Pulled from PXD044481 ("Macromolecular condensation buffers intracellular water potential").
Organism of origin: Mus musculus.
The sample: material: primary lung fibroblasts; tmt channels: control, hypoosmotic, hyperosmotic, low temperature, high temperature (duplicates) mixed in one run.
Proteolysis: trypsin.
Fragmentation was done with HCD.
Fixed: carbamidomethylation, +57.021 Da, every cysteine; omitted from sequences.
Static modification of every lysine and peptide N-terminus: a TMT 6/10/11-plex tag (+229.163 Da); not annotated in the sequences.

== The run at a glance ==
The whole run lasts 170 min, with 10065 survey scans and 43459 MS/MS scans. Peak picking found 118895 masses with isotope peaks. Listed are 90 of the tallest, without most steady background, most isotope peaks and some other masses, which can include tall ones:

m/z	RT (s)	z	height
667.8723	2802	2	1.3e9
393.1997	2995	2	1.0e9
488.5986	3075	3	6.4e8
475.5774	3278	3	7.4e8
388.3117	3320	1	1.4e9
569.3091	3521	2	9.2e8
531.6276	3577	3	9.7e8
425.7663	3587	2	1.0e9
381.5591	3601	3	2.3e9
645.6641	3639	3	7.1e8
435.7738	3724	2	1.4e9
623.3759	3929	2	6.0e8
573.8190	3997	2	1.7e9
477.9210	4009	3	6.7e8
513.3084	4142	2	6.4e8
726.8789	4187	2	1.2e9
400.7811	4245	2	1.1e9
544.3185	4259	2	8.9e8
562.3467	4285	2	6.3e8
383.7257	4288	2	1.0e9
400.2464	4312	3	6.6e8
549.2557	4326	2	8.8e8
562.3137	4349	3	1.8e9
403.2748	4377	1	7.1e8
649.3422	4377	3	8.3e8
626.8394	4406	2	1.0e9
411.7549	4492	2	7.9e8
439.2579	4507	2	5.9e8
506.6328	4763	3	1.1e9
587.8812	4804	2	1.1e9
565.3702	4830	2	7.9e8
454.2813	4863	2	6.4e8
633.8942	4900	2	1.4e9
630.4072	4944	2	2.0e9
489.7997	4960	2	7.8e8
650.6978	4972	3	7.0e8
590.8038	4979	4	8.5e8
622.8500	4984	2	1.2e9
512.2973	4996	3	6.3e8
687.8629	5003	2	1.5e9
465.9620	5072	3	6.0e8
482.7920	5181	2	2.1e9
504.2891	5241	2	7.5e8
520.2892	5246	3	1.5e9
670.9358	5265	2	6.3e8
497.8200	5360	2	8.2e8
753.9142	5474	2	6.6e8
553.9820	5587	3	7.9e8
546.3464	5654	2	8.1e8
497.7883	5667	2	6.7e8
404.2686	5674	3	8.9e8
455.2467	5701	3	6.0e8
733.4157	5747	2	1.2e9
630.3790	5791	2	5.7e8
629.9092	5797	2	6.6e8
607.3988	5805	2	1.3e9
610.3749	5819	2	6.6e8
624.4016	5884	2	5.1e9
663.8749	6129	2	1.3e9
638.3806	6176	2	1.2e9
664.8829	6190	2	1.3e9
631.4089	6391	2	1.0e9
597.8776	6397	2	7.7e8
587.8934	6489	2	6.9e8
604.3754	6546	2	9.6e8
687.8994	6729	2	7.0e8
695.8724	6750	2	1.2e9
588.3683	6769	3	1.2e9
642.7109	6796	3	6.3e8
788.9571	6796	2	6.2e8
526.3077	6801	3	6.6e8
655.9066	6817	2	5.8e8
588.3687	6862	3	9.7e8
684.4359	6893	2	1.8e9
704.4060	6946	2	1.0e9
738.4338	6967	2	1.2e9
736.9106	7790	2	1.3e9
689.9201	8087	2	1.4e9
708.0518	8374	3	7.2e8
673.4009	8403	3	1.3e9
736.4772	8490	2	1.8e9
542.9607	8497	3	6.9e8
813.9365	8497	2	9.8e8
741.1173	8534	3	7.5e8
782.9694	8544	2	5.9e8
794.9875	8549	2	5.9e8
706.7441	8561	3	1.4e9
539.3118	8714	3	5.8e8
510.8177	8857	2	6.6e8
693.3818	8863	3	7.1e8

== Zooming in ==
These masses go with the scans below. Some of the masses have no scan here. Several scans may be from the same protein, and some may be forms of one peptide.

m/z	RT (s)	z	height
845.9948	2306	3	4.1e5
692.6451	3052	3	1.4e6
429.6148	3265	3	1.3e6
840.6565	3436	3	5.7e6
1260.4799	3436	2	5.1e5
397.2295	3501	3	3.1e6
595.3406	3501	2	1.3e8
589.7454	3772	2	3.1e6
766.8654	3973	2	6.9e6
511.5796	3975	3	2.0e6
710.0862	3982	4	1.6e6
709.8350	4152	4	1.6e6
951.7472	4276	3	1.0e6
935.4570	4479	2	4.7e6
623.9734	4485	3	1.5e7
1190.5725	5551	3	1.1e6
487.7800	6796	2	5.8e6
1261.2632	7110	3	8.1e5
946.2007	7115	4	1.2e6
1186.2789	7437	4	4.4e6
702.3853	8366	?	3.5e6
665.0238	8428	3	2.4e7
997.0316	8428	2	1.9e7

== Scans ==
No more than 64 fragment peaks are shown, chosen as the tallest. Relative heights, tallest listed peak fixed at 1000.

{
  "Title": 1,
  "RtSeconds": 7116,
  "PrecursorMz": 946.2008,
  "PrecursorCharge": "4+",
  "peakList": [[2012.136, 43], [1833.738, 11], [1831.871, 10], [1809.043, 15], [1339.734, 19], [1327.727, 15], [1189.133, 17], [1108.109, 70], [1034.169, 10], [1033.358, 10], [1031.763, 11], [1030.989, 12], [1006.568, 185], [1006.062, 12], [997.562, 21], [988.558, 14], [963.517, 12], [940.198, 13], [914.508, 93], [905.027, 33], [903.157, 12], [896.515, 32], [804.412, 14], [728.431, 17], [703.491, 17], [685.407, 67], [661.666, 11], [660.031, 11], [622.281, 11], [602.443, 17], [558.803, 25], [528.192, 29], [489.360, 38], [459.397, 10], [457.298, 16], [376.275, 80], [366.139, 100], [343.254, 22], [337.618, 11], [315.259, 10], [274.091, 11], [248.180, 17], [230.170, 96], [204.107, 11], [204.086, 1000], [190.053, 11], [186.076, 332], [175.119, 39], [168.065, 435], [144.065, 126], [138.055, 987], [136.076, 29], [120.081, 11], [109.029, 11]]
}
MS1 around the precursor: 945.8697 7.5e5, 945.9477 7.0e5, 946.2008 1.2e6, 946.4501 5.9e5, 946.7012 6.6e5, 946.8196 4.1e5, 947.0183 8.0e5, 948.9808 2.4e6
Rank 1: LNLDGSNYTLLK with an N-glycan of about 1972 Da, composition not settled, taking the precursor as the M+1 isotope peak
P(correct): 0.90
From: Prolow-density lipoprotein receptor-related protein 1 (Lrp1, Q91ZX7)
Peak identities: 376.275 = y_1 +K, 489.360 = y_2 +L, 602.443 = y_3 +L, 703.491 = y_4 +T, 343.254 = b_1 +L, 457.298 = b_2 +N, 685.407 = b_4 +LD, 315.259 = a_1, 138.055 = oxonium HexNAc fragment, 144.065 = oxonium HexNAc fragment, 168.065 = oxonium HexNAc-2H2O, 186.076 = oxonium HexNAc-H2O, 204.086 = oxonium HexNAc, 366.139 = oxonium HexHexNAc, 528.192 = oxonium Hex2HexNAc, 905.027 = Y0++, 1006.568 = Y1++, 1108.109 = Y2++, 1189.133 = Y3++, 1809.043 = Y0, 2012.136 = Y1, 136.076 = immonium Y, 230.170 = whole tag

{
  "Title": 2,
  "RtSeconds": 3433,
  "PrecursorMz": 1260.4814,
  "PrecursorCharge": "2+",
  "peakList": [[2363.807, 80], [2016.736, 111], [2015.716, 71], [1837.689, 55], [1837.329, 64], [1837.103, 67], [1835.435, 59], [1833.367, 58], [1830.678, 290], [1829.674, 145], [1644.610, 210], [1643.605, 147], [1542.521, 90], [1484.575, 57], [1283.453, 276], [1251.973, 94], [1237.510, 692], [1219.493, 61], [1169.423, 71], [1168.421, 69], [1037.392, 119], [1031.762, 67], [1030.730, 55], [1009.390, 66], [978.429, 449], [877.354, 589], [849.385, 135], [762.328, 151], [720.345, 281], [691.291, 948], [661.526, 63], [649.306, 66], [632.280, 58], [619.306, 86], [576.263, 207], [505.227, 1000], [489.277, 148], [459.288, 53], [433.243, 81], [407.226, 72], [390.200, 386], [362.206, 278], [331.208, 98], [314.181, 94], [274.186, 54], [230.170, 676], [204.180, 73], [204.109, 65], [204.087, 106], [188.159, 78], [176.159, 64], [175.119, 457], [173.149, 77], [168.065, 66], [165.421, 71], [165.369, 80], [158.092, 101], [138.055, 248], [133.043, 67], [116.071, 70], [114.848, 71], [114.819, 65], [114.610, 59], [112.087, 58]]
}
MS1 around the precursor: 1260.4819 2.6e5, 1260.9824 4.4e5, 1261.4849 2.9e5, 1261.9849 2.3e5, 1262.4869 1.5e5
Rank 1: CDADADCMDGSDEEACGTGVR
P(correct): 0.99
From: Prolow-density lipoprotein receptor-related protein 1 (Lrp1, Q91ZX7)
Peak identities: 175.119 = y_1 +R, 274.186 = y_2 +V, 331.208 = y_3 +G, 489.277 = y_5 +GT, 649.306 = y_6 +C, 720.345 = y_7 +A, 849.385 = y_8 +E, 978.429 = y_9 +E, 1237.510 = y_12 +GSD, 1643.605 = y_15 +CMD, 1829.674 = y_17 +AD, 2015.716 = y_19 +AD, 390.200 = b_1 +C, 505.227 = b_2 +D, 576.263 = b_3 +A, 691.291 = b_4 +D, 762.328 = b_5 +A, 877.354 = b_6 +D, 1037.392 = b_7 +C, 1168.421 = b_8 +M, 1283.453 = b_9 +D, 1542.521 = b_12 +GSD, 158.092 = y_1-NH3, 314.181 = y_3-NH3, 632.280 = y_6-NH3, 1219.493 = y_12-H2O, 362.206 = a_1, 1009.390 = a_7, 1251.973 = precursor-NH3++, 112.087 = immonium R-NH3, 133.043 = immonium C(cam), 230.170 = whole tag, 1169.423 = b_8 13C, 1644.610 = y_15 13C, 1830.678 = y_17 13C

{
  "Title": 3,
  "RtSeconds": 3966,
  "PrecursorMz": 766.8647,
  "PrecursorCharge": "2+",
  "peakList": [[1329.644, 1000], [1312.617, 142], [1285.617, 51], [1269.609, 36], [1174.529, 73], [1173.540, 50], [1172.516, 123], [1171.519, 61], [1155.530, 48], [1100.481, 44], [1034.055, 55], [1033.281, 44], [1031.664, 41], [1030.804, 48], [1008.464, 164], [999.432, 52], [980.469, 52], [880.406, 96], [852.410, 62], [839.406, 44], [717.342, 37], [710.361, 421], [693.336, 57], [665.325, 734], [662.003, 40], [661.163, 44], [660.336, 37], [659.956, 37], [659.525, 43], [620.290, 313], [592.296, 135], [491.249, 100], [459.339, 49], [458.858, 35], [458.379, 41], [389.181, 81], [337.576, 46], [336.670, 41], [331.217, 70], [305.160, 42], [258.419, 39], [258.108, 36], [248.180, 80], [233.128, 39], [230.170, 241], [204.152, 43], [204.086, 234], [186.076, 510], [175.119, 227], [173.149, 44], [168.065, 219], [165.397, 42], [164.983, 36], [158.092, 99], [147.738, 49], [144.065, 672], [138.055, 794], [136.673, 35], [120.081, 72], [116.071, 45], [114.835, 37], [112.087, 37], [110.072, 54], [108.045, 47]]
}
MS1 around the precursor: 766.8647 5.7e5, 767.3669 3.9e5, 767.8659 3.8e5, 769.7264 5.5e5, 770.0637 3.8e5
Rank 1: T(O-HexNAc1)CEPYQFR
P(correct): 0.90
From: Prolow-density lipoprotein receptor-related protein 1 (Lrp1, Q91ZX7)
Peak identities: 175.119 = y_1 +R, 710.361 = y_5, 839.406 = y_6 +E, 999.432 = y_7 +C, 331.217 = b_1 +T, 491.249 = b_2 +C, 620.290 = b_3 +E, 717.342 = b_4 +P, 880.406 = b_5 +Y, 1008.464 = b_6 +Q, 1155.530 = b_7 +F, 158.092 = y_1-NH3, 305.160 = y_2-NH3, 693.336 = y_5-NH3, 592.296 = a_3, 852.410 = a_5, 980.469 = a_6, 138.055 = oxonium HexNAc fragment, 144.065 = oxonium HexNAc fragment, 168.065 = oxonium HexNAc-2H2O, 186.076 = oxonium HexNAc-H2O, 204.086 = oxonium HexNAc, 665.325 = Y0++, 1329.644 = Y0, 389.181 = int(PYQ), 112.087 = immonium R-NH3, 120.081 = immonium F, 230.170 = whole tag

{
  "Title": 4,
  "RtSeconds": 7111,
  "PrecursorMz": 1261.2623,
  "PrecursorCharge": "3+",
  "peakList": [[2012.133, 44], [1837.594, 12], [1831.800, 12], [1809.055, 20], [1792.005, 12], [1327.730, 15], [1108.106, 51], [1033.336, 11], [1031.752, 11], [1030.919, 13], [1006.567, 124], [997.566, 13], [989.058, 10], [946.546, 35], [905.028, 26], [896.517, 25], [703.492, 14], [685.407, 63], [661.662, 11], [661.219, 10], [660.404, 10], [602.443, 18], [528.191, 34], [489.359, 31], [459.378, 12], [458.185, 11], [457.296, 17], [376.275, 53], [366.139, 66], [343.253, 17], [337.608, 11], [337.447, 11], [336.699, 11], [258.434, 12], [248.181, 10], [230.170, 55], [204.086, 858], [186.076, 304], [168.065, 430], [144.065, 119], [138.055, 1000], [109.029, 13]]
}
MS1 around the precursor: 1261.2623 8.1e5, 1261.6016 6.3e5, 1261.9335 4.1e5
Rank 1: LNLDGSNYTLLK, glycosylated (about 1972 Da of glycan, composition uncertain), taking the precursor as the M+1 isotope peak
P(correct): 0.90
From: Prolow-density lipoprotein receptor-related protein 1 (Lrp1, Q91ZX7)
Peak identities: 376.275 = y_1 +K, 489.359 = y_2 +L, 602.443 = y_3 +L, 703.492 = y_4 +T, 343.253 = b_1 +L, 457.296 = b_2 +N, 685.407 = b_4 +LD, 138.055 = oxonium HexNAc fragment, 144.065 = oxonium HexNAc fragment, 168.065 = oxonium HexNAc-2H2O, 186.076 = oxonium HexNAc-H2O, 204.086 = oxonium HexNAc, 366.139 = oxonium HexHexNAc, 528.191 = oxonium Hex2HexNAc, 905.028 = Y0++, 1006.567 = Y1++, 1108.106 = Y2++, 1809.055 = Y0, 2012.133 = Y1, 230.170 = whole tag

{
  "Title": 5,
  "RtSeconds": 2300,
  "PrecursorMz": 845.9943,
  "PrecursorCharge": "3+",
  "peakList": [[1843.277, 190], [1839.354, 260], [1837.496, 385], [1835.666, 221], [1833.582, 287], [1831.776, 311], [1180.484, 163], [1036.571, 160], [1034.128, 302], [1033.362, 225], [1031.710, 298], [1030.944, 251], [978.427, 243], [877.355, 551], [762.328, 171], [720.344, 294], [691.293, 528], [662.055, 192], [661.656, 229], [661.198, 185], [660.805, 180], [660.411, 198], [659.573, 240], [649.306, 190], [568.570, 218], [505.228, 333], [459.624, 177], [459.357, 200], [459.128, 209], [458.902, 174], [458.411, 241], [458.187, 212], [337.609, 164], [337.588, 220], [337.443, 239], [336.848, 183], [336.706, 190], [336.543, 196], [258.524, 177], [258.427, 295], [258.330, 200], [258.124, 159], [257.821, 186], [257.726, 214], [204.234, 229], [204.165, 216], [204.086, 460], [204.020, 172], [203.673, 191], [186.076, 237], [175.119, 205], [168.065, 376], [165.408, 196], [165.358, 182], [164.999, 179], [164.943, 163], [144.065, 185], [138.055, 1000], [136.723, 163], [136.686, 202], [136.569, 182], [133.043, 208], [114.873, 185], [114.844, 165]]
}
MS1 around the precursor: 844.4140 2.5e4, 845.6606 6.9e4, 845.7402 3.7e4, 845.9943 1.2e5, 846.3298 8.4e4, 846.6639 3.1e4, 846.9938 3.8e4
Against scan 2, the neutral mass is about 16.01 Da heavier. The peaks in common include scan 2's b_2, b_4, b_5, b_6, y_1, y_6, y_7 and y_9.
Rank 1: CDADADCM(ox)DGSDEEACGTGVR
P(correct): 0.90
From: Prolow-density lipoprotein receptor-related protein 1 (Lrp1, Q91ZX7)
Peak identities: 175.119 = y_1 +R, 649.306 = y_6, 720.344 = y_7 +A, 978.427 = y_9 +EE, 1180.484 = y_11 +SD, 505.228 = b_2 +CD, 691.293 = b_4 +AD, 762.328 = b_5 +A, 877.355 = b_6 +D, 133.043 = immonium C(cam)

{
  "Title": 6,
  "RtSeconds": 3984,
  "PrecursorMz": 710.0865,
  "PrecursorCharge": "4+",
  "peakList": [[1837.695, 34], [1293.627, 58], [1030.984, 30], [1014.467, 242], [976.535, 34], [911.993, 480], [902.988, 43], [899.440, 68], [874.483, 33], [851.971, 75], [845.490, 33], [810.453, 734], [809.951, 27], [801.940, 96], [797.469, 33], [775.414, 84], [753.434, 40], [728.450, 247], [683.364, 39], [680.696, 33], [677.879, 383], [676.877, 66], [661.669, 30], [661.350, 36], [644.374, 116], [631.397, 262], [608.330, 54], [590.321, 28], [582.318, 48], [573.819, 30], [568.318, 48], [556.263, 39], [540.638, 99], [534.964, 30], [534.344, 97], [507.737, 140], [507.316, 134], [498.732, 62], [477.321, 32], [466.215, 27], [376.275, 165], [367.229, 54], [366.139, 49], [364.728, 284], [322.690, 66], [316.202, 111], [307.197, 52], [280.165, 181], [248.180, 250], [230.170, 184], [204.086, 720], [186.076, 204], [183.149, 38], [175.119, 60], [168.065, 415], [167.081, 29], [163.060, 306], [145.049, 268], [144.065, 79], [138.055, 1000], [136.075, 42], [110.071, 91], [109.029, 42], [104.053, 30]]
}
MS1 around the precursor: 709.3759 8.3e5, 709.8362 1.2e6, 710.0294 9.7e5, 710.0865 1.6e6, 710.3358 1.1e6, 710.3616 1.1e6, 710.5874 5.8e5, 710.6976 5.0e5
Rank 1: N(HexNAc2Hex5)STTLVMHMK isolated at M+1
P(correct): 0.90
From: Prolow-density lipoprotein receptor-related protein 1 (Lrp1, Q91ZX7)
Peak identities: 376.275 = y_1 +K, 507.316 = y_2 +M, 644.374 = y_3 +H, 322.690 = y_3++, 775.414 = y_4 +M, 874.483 = y_5 +V, 845.490 = b_6, 976.535 = b_7 +M, 138.055 = oxonium HexNAc fragment, 144.065 = oxonium HexNAc fragment, 168.065 = oxonium HexNAc-2H2O, 186.076 = oxonium HexNAc-H2O, 204.086 = oxonium HexNAc, 366.139 = oxonium HexHexNAc, 540.638 = Y0+++, 608.330 = Y1+++, 810.453 = Y0++, 911.993 = Y1++, 104.053 = immonium M, 110.071 = immonium H, 230.170 = whole tag

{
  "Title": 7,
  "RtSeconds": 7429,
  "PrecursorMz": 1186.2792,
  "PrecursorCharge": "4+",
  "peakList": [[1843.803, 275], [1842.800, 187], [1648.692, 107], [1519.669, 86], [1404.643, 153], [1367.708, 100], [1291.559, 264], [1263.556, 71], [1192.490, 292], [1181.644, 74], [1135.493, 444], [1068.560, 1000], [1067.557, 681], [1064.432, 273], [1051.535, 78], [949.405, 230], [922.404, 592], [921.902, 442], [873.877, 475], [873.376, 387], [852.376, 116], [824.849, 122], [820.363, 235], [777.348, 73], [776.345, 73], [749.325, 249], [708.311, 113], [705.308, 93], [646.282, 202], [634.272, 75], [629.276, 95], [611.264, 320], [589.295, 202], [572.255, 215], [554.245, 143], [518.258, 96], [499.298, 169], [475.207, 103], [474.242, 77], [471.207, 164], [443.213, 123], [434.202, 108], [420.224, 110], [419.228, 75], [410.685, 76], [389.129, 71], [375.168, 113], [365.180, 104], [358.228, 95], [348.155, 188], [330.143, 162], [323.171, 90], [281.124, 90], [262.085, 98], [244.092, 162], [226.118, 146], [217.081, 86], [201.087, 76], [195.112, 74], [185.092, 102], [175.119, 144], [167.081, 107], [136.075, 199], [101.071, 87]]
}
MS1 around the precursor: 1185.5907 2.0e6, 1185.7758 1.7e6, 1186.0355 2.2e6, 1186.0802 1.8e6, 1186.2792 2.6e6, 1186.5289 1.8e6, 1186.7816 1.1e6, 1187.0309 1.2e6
Rank 1: QCACAEDQVLDTDGVTCLANPSYVPPPQCQPGEFACANNR isolated at M+3
P(correct): 0.95
From: Prolow-density lipoprotein receptor-related protein 1 (Lrp1, Q91ZX7)
Peak identities: 175.119 = y_1 +R, 474.242 = y_4 +ANN, 634.272 = y_5 +C, 705.308 = y_6 +A, 852.376 = y_7 +F, 1135.493 = y_10 +PGE, 1263.556 = y_11 +Q, 1648.692 = y_14 +PQC, 824.849 = y_14++, 873.376 = y_15++ +P, 1842.800 = y_16 +P, 921.902 = y_16++, 358.228 = b_1 +Q, 518.258 = b_2 +C, 589.295 = b_3 +A, 749.325 = b_4 +C, 820.363 = b_5 +A, 949.405 = b_6 +E, 1064.432 = b_7 +D, 1192.490 = b_8 +Q, 1291.559 = b_9 +V, 1404.643 = b_10 +L, 1519.669 = b_11 +D, 323.171 = int(PPQ), 330.143 = int(PSY-H2O), 348.155 = int(PSY), 375.168 = int(TCL), 389.129 = int(DTDG), 420.224 = int(PPPQ), 708.311 = int(PPPQCQ), 101.071 = immonium Q, 136.075 = immonium Y, 873.877 = y_15++ 13C, 922.404 = y_16++ 13C, 1843.803 = y_16 13C

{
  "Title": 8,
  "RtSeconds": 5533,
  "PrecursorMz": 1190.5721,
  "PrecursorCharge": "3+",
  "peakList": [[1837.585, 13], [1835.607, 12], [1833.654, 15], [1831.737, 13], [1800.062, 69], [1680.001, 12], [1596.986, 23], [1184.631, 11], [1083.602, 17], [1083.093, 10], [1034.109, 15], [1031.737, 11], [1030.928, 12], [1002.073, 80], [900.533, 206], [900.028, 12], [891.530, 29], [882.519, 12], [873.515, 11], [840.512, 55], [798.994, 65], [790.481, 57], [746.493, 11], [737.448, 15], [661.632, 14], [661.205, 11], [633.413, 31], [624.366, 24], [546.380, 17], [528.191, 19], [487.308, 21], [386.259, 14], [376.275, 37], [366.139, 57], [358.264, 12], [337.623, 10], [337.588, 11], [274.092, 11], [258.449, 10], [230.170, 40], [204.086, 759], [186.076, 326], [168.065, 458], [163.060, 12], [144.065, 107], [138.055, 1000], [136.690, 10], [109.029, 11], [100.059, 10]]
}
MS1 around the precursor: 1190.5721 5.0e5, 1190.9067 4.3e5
Rank 1: GVTHLNISGLK plus an N-glycan near 1972 Da; its composition is open, taking the precursor as the M+1 isotope peak
P(correct): 0.90
From: Prolow-density lipoprotein receptor-related protein 1 (Lrp1, Q91ZX7)
Peak identities: 376.275 = y_1 +K, 546.380 = y_3 +GL, 633.413 = y_4 +S, 746.493 = y_5 +I, 386.259 = b_2 +GV, 487.308 = b_3 +T, 624.366 = b_4 +H, 737.448 = b_5 +L, 358.264 = a_2, 138.055 = oxonium HexNAc fragment, 144.065 = oxonium HexNAc fragment, 168.065 = oxonium HexNAc-2H2O, 186.076 = oxonium HexNAc-H2O, 204.086 = oxonium HexNAc, 366.139 = oxonium HexHexNAc, 528.191 = oxonium Hex2HexNAc, 798.994 = Y0++, 900.533 = Y1++, 1002.073 = Y2++, 1083.093 = Y3++, 1596.986 = Y0, 1800.062 = Y1, 230.170 = whole tag, 1083.602 = Y3++ 13C

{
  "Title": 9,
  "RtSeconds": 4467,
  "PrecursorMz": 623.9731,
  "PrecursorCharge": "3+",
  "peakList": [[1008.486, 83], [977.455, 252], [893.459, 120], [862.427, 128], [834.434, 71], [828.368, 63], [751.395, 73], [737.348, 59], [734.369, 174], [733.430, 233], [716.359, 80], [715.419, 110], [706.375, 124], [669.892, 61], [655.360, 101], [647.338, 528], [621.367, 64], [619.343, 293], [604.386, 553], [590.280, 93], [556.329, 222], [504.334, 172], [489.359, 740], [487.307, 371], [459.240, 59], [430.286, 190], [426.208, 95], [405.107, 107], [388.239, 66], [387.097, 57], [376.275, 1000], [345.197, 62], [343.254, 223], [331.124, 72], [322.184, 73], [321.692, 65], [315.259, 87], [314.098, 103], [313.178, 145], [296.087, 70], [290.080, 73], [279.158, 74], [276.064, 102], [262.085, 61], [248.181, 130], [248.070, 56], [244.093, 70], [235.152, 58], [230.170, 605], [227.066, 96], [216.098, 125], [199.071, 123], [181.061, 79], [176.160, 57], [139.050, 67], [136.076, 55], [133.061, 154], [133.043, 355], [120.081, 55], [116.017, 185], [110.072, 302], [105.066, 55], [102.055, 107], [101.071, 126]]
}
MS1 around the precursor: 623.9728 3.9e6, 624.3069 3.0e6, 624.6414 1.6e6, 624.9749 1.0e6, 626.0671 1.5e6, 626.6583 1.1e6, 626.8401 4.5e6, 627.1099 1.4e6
Rank 1: LSGCSQDCEDLK
P(correct): 0.99
From: Prolow-density lipoprotein receptor-related protein 1 (Lrp1, Q91ZX7)
Peak identities: 376.275 = y_1 +K, 489.359 = y_2 +L, 604.386 = y_3 +D, 733.430 = y_4 +E, 893.459 = y_5 +C, 1008.486 = y_6 +D, 343.254 = b_1 +L, 430.286 = b_2 +S, 487.307 = b_3 +G, 647.338 = b_4 +C, 734.369 = b_5 +S, 862.427 = b_6 +Q, 977.455 = b_7 +D, 715.419 = y_4-H2O, 716.359 = b_5-H2O, 315.259 = a_1, 619.343 = a_4, 706.375 = a_5, 834.434 = a_6, 216.098 = int(SQ), 244.093 = int(QD), 248.070 = int(CS), 262.085 = int(CE-CO), 276.064 = int(DC), 290.080 = int(CE), 331.124 = int(SQD), 387.097 = int(DCE-H2O), 405.107 = int(DCE), 101.071 = immonium Q, 102.055 = immonium E, 133.043 = immonium C(cam), 230.170 = whole tag

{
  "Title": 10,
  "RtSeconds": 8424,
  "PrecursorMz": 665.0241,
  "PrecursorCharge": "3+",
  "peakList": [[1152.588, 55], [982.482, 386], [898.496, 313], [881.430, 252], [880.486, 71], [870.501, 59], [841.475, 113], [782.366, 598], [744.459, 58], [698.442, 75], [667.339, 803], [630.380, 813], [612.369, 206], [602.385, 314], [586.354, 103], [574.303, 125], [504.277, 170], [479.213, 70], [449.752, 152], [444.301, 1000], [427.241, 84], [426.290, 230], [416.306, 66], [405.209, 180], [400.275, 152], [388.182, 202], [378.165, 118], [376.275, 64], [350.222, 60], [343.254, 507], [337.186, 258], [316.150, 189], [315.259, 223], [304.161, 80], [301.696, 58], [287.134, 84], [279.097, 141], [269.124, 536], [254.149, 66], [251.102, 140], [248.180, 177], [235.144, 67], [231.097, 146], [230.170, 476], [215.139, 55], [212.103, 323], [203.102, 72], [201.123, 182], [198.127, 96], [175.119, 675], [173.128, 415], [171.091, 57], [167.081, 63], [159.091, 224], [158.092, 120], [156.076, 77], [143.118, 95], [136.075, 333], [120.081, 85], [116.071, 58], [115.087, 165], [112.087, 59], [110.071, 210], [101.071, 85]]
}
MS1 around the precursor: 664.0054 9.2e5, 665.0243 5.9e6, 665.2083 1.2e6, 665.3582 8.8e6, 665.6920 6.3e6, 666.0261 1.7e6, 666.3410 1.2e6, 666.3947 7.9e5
Rank 1: ITWPNGLTVDYVTER
P(correct): 0.99
From: Prolow-density lipoprotein receptor-related protein 1 (Lrp1, Q91ZX7)
Peak identities: 175.119 = y_1 +R, 304.161 = y_2 +E, 405.209 = y_3 +T, 504.277 = y_4 +V, 667.339 = y_5 +Y, 782.366 = y_6 +D, 881.430 = y_7 +V, 982.482 = y_8 +T, 1152.588 = y_10 +GL, 343.254 = b_1 +I, 444.301 = b_2 +T, 630.380 = b_3 +W, 841.475 = b_5 +PN, 898.496 = b_6 +G, 158.092 = y_1-NH3, 287.134 = y_2-NH3, 388.182 = y_3-NH3, 426.290 = b_2-H2O, 612.369 = b_3-H2O, 880.486 = b_6-H2O, 315.259 = a_1, 416.306 = a_2, 602.385 = a_3, 870.501 = a_6, 173.128 = int(TV-CO), 201.123 = int(TV), 203.102 = int(TE-CO), 212.103 = int(PN), 215.139 = int(LT), 231.097 = int(TE), 251.102 = int(DY-CO), 269.124 = int(PNG), 279.097 = int(DY), 316.150 = int(TVD), 378.165 = int(VDY), 479.213 = int(TVDY), 112.087 = immonium R-NH3, 136.075 = immonium Y, 159.091 = immonium W, 230.170 = whole tag

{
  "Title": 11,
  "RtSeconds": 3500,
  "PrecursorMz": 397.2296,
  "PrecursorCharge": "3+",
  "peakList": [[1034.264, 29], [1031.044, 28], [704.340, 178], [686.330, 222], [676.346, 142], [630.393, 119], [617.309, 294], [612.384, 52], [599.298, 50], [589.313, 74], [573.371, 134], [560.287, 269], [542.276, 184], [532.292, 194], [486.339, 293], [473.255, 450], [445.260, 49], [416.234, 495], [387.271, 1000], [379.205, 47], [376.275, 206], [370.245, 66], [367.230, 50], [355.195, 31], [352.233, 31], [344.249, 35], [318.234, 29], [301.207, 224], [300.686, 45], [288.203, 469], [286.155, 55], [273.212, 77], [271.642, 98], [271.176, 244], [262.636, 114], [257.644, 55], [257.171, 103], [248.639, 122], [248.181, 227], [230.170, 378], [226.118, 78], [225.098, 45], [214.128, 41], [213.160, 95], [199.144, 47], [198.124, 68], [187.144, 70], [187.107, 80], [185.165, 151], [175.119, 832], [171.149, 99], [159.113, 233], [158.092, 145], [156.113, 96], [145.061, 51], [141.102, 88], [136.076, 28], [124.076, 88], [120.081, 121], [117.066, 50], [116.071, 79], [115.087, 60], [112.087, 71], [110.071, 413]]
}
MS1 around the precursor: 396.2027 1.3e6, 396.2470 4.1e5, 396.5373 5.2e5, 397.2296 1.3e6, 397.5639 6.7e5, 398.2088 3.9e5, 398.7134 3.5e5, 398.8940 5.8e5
Rank 1: ADGSGSVVLR
P(correct): 0.99
From: Prolow-density lipoprotein receptor-related protein 1 (Lrp1, Q91ZX7)
Peak identities: 175.119 = y_1 +R, 288.203 = y_2 +L, 387.271 = y_3 +V, 486.339 = y_4 +V, 573.371 = y_5 +S, 630.393 = y_6 +G, 301.207 = b_1 +A, 416.234 = b_2 +D, 473.255 = b_3 +G, 560.287 = b_4 +S, 617.309 = b_5 +G, 704.340 = b_6 +S, 158.092 = y_1-NH3, 271.176 = y_2-NH3, 370.245 = y_3-NH3, 612.384 = y_6-H2O, 542.276 = b_4-H2O, 599.298 = b_5-H2O, 686.330 = b_6-H2O, 273.212 = a_1, 445.260 = a_3, 532.292 = a_4, 589.313 = a_5, 676.346 = a_6, 117.066 = int(GS-CO), 145.061 = int(GS), 159.113 = int(SV-CO), 171.149 = int(VV-CO), 185.165 = int(VL-CO), 187.107 = int(SV), 199.144 = int(VV), 213.160 = int(VL), 112.087 = immonium R-NH3, 230.170 = whole tag

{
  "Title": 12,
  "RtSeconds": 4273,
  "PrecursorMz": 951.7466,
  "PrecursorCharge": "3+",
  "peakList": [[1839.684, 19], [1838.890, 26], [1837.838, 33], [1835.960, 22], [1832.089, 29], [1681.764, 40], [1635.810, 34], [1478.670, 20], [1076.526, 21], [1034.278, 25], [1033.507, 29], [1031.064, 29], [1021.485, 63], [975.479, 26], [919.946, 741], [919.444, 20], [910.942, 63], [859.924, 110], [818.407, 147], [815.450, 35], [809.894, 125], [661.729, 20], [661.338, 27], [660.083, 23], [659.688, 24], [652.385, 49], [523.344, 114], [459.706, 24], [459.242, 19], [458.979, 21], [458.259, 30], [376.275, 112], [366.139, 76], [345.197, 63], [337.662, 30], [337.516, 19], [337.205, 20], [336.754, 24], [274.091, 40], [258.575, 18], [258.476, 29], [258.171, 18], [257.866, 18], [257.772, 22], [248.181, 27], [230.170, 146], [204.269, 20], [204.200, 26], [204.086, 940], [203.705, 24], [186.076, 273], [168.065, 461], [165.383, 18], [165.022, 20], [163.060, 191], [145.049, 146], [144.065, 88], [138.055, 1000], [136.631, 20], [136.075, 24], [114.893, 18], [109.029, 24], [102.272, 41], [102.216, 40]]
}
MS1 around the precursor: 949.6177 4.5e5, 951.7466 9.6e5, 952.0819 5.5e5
Rank 1: DN(HexNAc2Hex5)TTCYEFK isolated at M+1
P(correct): 0.90
From: Prolow-density lipoprotein receptor-related protein 1 (Lrp1, Q91ZX7)
Peak identities: 376.275 = y_1 +K, 523.344 = y_2 +F, 652.385 = y_3 +E, 815.450 = y_4 +Y, 975.479 = y_5 +C, 1076.526 = y_6 +T, 345.197 = b_1 +D, 459.242 = b_2 +N, 661.338 = b_4 +TT, 138.055 = oxonium HexNAc fragment, 144.065 = oxonium HexNAc fragment, 168.065 = oxonium HexNAc-2H2O, 186.076 = oxonium HexNAc-H2O, 204.086 = oxonium HexNAc, 366.139 = oxonium HexHexNAc, 818.407 = Y0++, 919.946 = Y1++, 1021.485 = Y2++, 1635.810 = Y0, 1838.890 = Y1, 136.075 = immonium Y, 230.170 = whole tag

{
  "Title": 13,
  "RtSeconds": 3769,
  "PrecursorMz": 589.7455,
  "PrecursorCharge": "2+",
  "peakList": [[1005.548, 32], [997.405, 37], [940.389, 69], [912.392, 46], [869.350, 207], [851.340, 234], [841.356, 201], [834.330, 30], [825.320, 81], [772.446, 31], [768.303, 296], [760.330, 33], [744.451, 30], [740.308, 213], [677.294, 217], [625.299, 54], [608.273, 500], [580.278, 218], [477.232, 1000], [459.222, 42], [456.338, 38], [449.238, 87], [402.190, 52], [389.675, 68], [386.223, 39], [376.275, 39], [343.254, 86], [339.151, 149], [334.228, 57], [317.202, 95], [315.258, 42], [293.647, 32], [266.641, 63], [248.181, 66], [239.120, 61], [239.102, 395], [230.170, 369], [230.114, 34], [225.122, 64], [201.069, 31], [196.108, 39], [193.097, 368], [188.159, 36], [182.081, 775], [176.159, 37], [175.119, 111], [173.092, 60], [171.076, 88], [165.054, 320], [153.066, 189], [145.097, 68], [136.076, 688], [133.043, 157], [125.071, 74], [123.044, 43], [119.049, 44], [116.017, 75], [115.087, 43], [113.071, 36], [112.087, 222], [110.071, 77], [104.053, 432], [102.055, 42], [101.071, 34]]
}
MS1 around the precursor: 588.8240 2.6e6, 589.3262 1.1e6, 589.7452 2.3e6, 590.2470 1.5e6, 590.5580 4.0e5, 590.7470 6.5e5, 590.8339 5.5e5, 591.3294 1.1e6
Rank 1: SCMCTAGY
P(correct): 0.99
From: Prolow-density lipoprotein receptor-related protein 1 (Lrp1, Q91ZX7)
Peak identities: 182.081 = y_1 +Y, 239.102 = y_2 +G, 317.202 = b_1 +S, 477.232 = b_2 +C, 608.273 = b_3 +M, 768.303 = b_4 +C, 869.350 = b_5 +T, 940.389 = b_6 +A, 997.405 = b_7 +G, 459.222 = b_2-H2O, 851.340 = b_5-H2O, 449.238 = a_2, 580.278 = a_3, 740.308 = a_4, 841.356 = a_5, 912.392 = a_6, 145.097 = int(TA-CO), 173.092 = int(TA), 230.114 = int(TAG), 104.053 = immonium M, 133.043 = immonium C(cam), 136.076 = immonium Y, 230.170 = whole tag

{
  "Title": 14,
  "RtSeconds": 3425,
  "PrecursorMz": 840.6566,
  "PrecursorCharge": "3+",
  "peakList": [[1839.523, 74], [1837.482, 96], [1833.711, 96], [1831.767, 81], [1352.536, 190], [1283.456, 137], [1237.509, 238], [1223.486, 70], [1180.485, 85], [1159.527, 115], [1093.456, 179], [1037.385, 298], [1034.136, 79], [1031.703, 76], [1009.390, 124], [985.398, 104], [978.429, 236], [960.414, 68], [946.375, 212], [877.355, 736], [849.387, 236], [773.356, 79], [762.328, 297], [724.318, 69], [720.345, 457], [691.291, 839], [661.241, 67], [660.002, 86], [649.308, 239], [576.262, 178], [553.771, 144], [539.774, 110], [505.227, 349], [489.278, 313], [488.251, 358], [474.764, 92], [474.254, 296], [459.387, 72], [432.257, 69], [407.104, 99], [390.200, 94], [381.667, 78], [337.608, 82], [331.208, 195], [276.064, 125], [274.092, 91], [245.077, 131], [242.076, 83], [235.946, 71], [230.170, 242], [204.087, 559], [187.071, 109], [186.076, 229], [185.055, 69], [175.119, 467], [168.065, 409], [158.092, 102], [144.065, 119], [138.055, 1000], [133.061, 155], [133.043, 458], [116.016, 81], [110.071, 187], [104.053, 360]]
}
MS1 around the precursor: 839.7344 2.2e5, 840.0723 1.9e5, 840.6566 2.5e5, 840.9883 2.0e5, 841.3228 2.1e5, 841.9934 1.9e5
The same neutral mass as scan 2, at another charge and at about the same time. Recurring here: scan 2's y_1, y_3, y_5, y_6, y_7, y_8, y_9 and y_12.
Rank 1: CDADADCMDGSDEEACGTGVR
P(correct): 0.99
From: Prolow-density lipoprotein receptor-related protein 1 (Lrp1, Q91ZX7)
Peak identities: 175.119 = y_1 +R, 331.208 = y_3 +GV, 432.257 = y_4 +T, 489.278 = y_5 +G, 649.308 = y_6 +C, 720.345 = y_7 +A, 849.387 = y_8 +E, 978.429 = y_9 +E, 1093.456 = y_10 +D, 1180.485 = y_11 +S, 1237.509 = y_12 +G, 1352.536 = y_13 +D, 390.200 = b_1 +C, 505.227 = b_2 +D, 576.262 = b_3 +A, 691.291 = b_4 +D, 762.328 = b_5 +A, 877.355 = b_6 +D, 1037.385 = b_7 +C, 1283.456 = b_9 +MD, 158.092 = y_1-NH3, 960.414 = y_9-H2O, 1009.390 = a_7, 187.071 = int(DA), 245.077 = int(DE), 276.064 = int(DC), 407.104 = int(DCM), 104.053 = immonium M, 133.043 = immonium C(cam), 230.170 = whole tag

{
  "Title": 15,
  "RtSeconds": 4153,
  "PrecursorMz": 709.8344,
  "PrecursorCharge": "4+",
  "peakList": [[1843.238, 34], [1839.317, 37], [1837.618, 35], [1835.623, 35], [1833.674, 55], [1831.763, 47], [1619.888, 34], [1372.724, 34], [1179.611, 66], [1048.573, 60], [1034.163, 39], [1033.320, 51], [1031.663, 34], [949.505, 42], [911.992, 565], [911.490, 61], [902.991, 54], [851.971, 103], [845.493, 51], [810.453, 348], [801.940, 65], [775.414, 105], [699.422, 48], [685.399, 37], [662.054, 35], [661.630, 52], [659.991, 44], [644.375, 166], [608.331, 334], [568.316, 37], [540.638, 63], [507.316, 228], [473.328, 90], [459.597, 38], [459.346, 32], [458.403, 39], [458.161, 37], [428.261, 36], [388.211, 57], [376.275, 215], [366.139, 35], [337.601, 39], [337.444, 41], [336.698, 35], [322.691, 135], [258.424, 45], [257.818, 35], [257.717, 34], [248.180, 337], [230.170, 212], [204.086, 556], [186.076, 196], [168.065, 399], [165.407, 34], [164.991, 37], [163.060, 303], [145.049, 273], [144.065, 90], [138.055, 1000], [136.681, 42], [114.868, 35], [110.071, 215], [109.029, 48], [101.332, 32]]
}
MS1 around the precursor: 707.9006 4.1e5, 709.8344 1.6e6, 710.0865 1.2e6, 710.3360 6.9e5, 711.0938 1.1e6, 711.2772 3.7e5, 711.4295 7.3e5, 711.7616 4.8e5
Rank 1: N(HexNAc2Hex5)STTLVMHMK
P(correct): 0.90
From: Prolow-density lipoprotein receptor-related protein 1 (Lrp1, Q91ZX7)
Peak identities: 376.275 = y_1 +K, 507.316 = y_2 +M, 644.375 = y_3 +H, 322.691 = y_3++, 775.414 = y_4 +M, 388.211 = y_4++, 845.493 = b_6, 138.055 = oxonium HexNAc fragment, 144.065 = oxonium HexNAc fragment, 168.065 = oxonium HexNAc-2H2O, 186.076 = oxonium HexNAc-H2O, 204.086 = oxonium HexNAc, 366.139 = oxonium HexHexNAc, 540.638 = Y0+++, 608.331 = Y1+++, 810.453 = Y0++, 911.992 = Y1++, 1619.888 = Y0, 110.071 = immonium H, 230.170 = whole tag

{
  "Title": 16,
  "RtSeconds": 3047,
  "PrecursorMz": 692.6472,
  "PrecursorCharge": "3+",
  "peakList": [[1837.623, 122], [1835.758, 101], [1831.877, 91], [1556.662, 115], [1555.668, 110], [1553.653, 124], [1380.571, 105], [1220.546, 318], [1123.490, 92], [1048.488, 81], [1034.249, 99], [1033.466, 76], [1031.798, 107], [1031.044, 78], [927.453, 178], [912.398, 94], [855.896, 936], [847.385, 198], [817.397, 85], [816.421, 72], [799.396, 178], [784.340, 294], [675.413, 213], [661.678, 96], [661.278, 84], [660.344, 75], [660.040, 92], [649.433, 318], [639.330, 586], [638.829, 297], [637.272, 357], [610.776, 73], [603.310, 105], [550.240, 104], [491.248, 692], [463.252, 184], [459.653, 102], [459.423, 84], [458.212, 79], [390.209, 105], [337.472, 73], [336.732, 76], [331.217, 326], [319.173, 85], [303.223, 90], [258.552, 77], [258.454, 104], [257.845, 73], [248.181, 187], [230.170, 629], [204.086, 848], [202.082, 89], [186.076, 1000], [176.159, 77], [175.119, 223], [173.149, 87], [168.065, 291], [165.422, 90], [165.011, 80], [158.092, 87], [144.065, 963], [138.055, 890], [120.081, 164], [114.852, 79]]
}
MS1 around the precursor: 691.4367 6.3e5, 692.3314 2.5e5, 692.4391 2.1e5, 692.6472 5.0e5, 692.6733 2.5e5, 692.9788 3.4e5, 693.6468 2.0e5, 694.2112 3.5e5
Rank 1: TCPPNQFSCASGR with O-linked sugar of composition HexNAc1Hex1 (+365.132 Da) (unlocalised)
P(correct): 0.90
From: Prolow-density lipoprotein receptor-related protein 1 (Lrp1, Q91ZX7)
Peak identities: 175.119 = y_1 +R, 319.173 = y_3 +SG, 390.209 = y_4 +A, 550.240 = y_5 +C, 637.272 = y_6 +S, 784.340 = y_7 +F, 912.398 = y_8 +Q, 1123.490 = y_10 +PN, 1220.546 = y_11 +P, 610.776 = y_11++, 1380.571 = y_12 +C, 331.217 = b_1 +T, 491.248 = b_2 +C, 799.396 = b_5 +PPN, 927.453 = b_6 +Q, 158.092 = y_1-NH3, 303.223 = a_1, 463.252 = a_2, 138.055 = oxonium HexNAc fragment, 144.065 = oxonium HexNAc fragment, 168.065 = oxonium HexNAc-2H2O, 186.076 = oxonium HexNAc-H2O, 204.086 = oxonium HexNAc, 855.896 = Y0++, 120.081 = immonium F, 230.170 = whole tag

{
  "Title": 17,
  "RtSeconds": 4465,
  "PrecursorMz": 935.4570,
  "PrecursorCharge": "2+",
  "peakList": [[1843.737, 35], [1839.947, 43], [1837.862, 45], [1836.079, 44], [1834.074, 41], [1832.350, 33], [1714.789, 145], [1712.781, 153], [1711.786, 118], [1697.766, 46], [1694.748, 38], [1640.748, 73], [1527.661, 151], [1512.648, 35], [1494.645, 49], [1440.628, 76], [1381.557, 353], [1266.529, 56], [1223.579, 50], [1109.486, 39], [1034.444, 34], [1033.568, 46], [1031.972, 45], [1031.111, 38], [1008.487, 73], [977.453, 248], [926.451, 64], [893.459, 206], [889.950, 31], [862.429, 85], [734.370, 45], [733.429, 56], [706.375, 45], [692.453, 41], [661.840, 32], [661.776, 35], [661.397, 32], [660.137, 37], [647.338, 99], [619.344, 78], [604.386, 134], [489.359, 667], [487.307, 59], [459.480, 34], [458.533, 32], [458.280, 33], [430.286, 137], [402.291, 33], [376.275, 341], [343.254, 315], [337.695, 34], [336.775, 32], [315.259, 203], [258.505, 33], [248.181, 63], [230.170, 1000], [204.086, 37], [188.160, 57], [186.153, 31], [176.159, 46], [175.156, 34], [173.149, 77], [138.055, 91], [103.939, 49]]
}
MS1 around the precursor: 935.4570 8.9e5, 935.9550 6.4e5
Same neutral mass as scan 9, at another charge and at about the same time. Recurring here: that scan's b_6, b_7, y_1, y_2, y_3, y_4, y_5 and y_6.
Rank 1: LSGCSQDCEDLK
P(correct): 0.99
From: Prolow-density lipoprotein receptor-related protein 1 (Lrp1, Q91ZX7)
Peak identities: 376.275 = y_1 +K, 489.359 = y_2 +L, 604.386 = y_3 +D, 733.429 = y_4 +E, 893.459 = y_5 +C, 1008.487 = y_6 +D, 1223.579 = y_8 +SQ, 1440.628 = y_10 +GC, 1527.661 = y_11 +S, 343.254 = b_1 +L, 430.286 = b_2 +S, 487.307 = b_3 +G, 647.338 = b_4 +C, 734.370 = b_5 +S, 862.429 = b_6 +Q, 977.453 = b_7 +D, 1266.529 = b_9 +CE, 1381.557 = b_10 +D, 1494.645 = b_11 +L, 315.259 = a_1, 402.291 = a_2, 619.344 = a_4, 706.375 = a_5, 926.451 = precursor-H2O++, 230.170 = whole tag

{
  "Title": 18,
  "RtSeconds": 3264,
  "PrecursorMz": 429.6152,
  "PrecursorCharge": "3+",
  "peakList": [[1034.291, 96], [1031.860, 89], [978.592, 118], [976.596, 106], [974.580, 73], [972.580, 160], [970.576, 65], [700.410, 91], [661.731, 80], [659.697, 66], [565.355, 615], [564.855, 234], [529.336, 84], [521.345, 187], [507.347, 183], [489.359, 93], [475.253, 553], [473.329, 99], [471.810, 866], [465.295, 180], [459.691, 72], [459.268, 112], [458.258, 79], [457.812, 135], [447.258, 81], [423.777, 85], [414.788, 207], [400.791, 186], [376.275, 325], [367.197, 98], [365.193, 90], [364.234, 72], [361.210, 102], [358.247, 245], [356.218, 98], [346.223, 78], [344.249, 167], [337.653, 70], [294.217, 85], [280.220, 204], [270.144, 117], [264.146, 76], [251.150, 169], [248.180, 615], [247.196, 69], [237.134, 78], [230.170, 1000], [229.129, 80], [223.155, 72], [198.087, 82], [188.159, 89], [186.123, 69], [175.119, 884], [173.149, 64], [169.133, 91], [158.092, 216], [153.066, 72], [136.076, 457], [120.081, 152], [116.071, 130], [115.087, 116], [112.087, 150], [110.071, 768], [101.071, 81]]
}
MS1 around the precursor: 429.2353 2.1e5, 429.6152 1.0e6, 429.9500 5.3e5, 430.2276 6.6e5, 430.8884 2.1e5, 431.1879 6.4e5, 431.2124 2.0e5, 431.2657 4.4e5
Rank 1: KQINVAR
P(correct): 0.98
From: Prolow-density lipoprotein receptor-related protein 1 (Lrp1, Q91ZX7)
Peak identities: 175.119 = y_1 +R, 459.268 = y_4 +NVA, 700.410 = y_6 +QI, 294.217 = b_1++ +K, 358.247 = b_2++ +Q, 414.788 = b_3++ +I, 471.810 = b_4++ +N, 521.345 = b_5++ +V, 158.092 = y_1-NH3, 229.129 = y_2-NH3, 101.071 = immonium Q, 112.087 = immonium R-NH3, 230.170 = whole tag

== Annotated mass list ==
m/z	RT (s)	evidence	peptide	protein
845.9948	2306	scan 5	CDADADCM(ox)DGSDEEACGTGVR	Lrp1
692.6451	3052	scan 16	TCPPNQFSCASGR and O-linked sugar of composition HexNAc1Hex1 (+365.132 Da), position not fixed by the fragments	Lrp1
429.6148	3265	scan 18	KQINVAR	Lrp1
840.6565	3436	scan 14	CDADADCMDGSDEEACGTGVR	Lrp1
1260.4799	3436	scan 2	CDADADCMDGSDEEACGTGVR	Lrp1
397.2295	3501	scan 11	ADGSGSVVLR	Lrp1
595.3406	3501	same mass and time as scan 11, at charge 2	ADGSGSVVLR	Lrp1
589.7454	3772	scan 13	SCMCTAGY	Lrp1
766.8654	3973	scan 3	T(O-HexNAc1)CEPYQFR	Lrp1
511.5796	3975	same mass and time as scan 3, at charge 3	T(O-HexNAc1)CEPYQFR	Lrp1
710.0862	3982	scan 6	N(HexNAc2Hex5)STTLVMHMK isolated at M+1	Lrp1
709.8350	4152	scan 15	N(HexNAc2Hex5)STTLVMHMK	Lrp1
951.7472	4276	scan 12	DN(HexNAc2Hex5)TTCYEFK isolated at M+1	Lrp1
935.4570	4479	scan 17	LSGCSQDCEDLK	Lrp1
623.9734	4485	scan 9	LSGCSQDCEDLK	Lrp1
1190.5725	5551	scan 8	GVTHLNISGLK carrying about 1972 Da of N-glycan of unsettled composition, taking the precursor as the M+1 isotope peak	Lrp1
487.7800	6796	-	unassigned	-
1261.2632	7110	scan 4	LNLDGSNYTLLK plus an N-glycan near 1972 Da; its composition is open, taking the precursor as the M+1 isotope peak	Lrp1
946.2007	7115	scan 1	LNLDGSNYTLLK plus an N-glycan near 1972 Da; its composition is open, taking the precursor as the M+1 isotope peak	Lrp1
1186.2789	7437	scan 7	QCACAEDQVLDTDGVTCLANPSYVPPPQCQPGEFACANNR isolated at M+3	Lrp1
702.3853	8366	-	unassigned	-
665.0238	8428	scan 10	ITWPNGLTVDYVTER	Lrp1
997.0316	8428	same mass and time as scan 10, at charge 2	ITWPNGLTVDYVTER	Lrp1

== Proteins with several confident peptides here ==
- Scans 1, 2, 3, 4, 5, 6, 7, 8, 9, 10, 11, 12, 13, 14, 15, 16, 17 and 18: 13 peptides of Prolow-density lipoprotein receptor-related protein 1 (Lrp1, Q91ZX7). These scans cover residues 827-866, 936-948, 1575-1583, 1683-1689, 1816-1835, 1871-1878, 2950-2961, 3043-3054, 3189-3203, 3536-3543, 3633-3653 and 3949-3959 of its 4545 residues.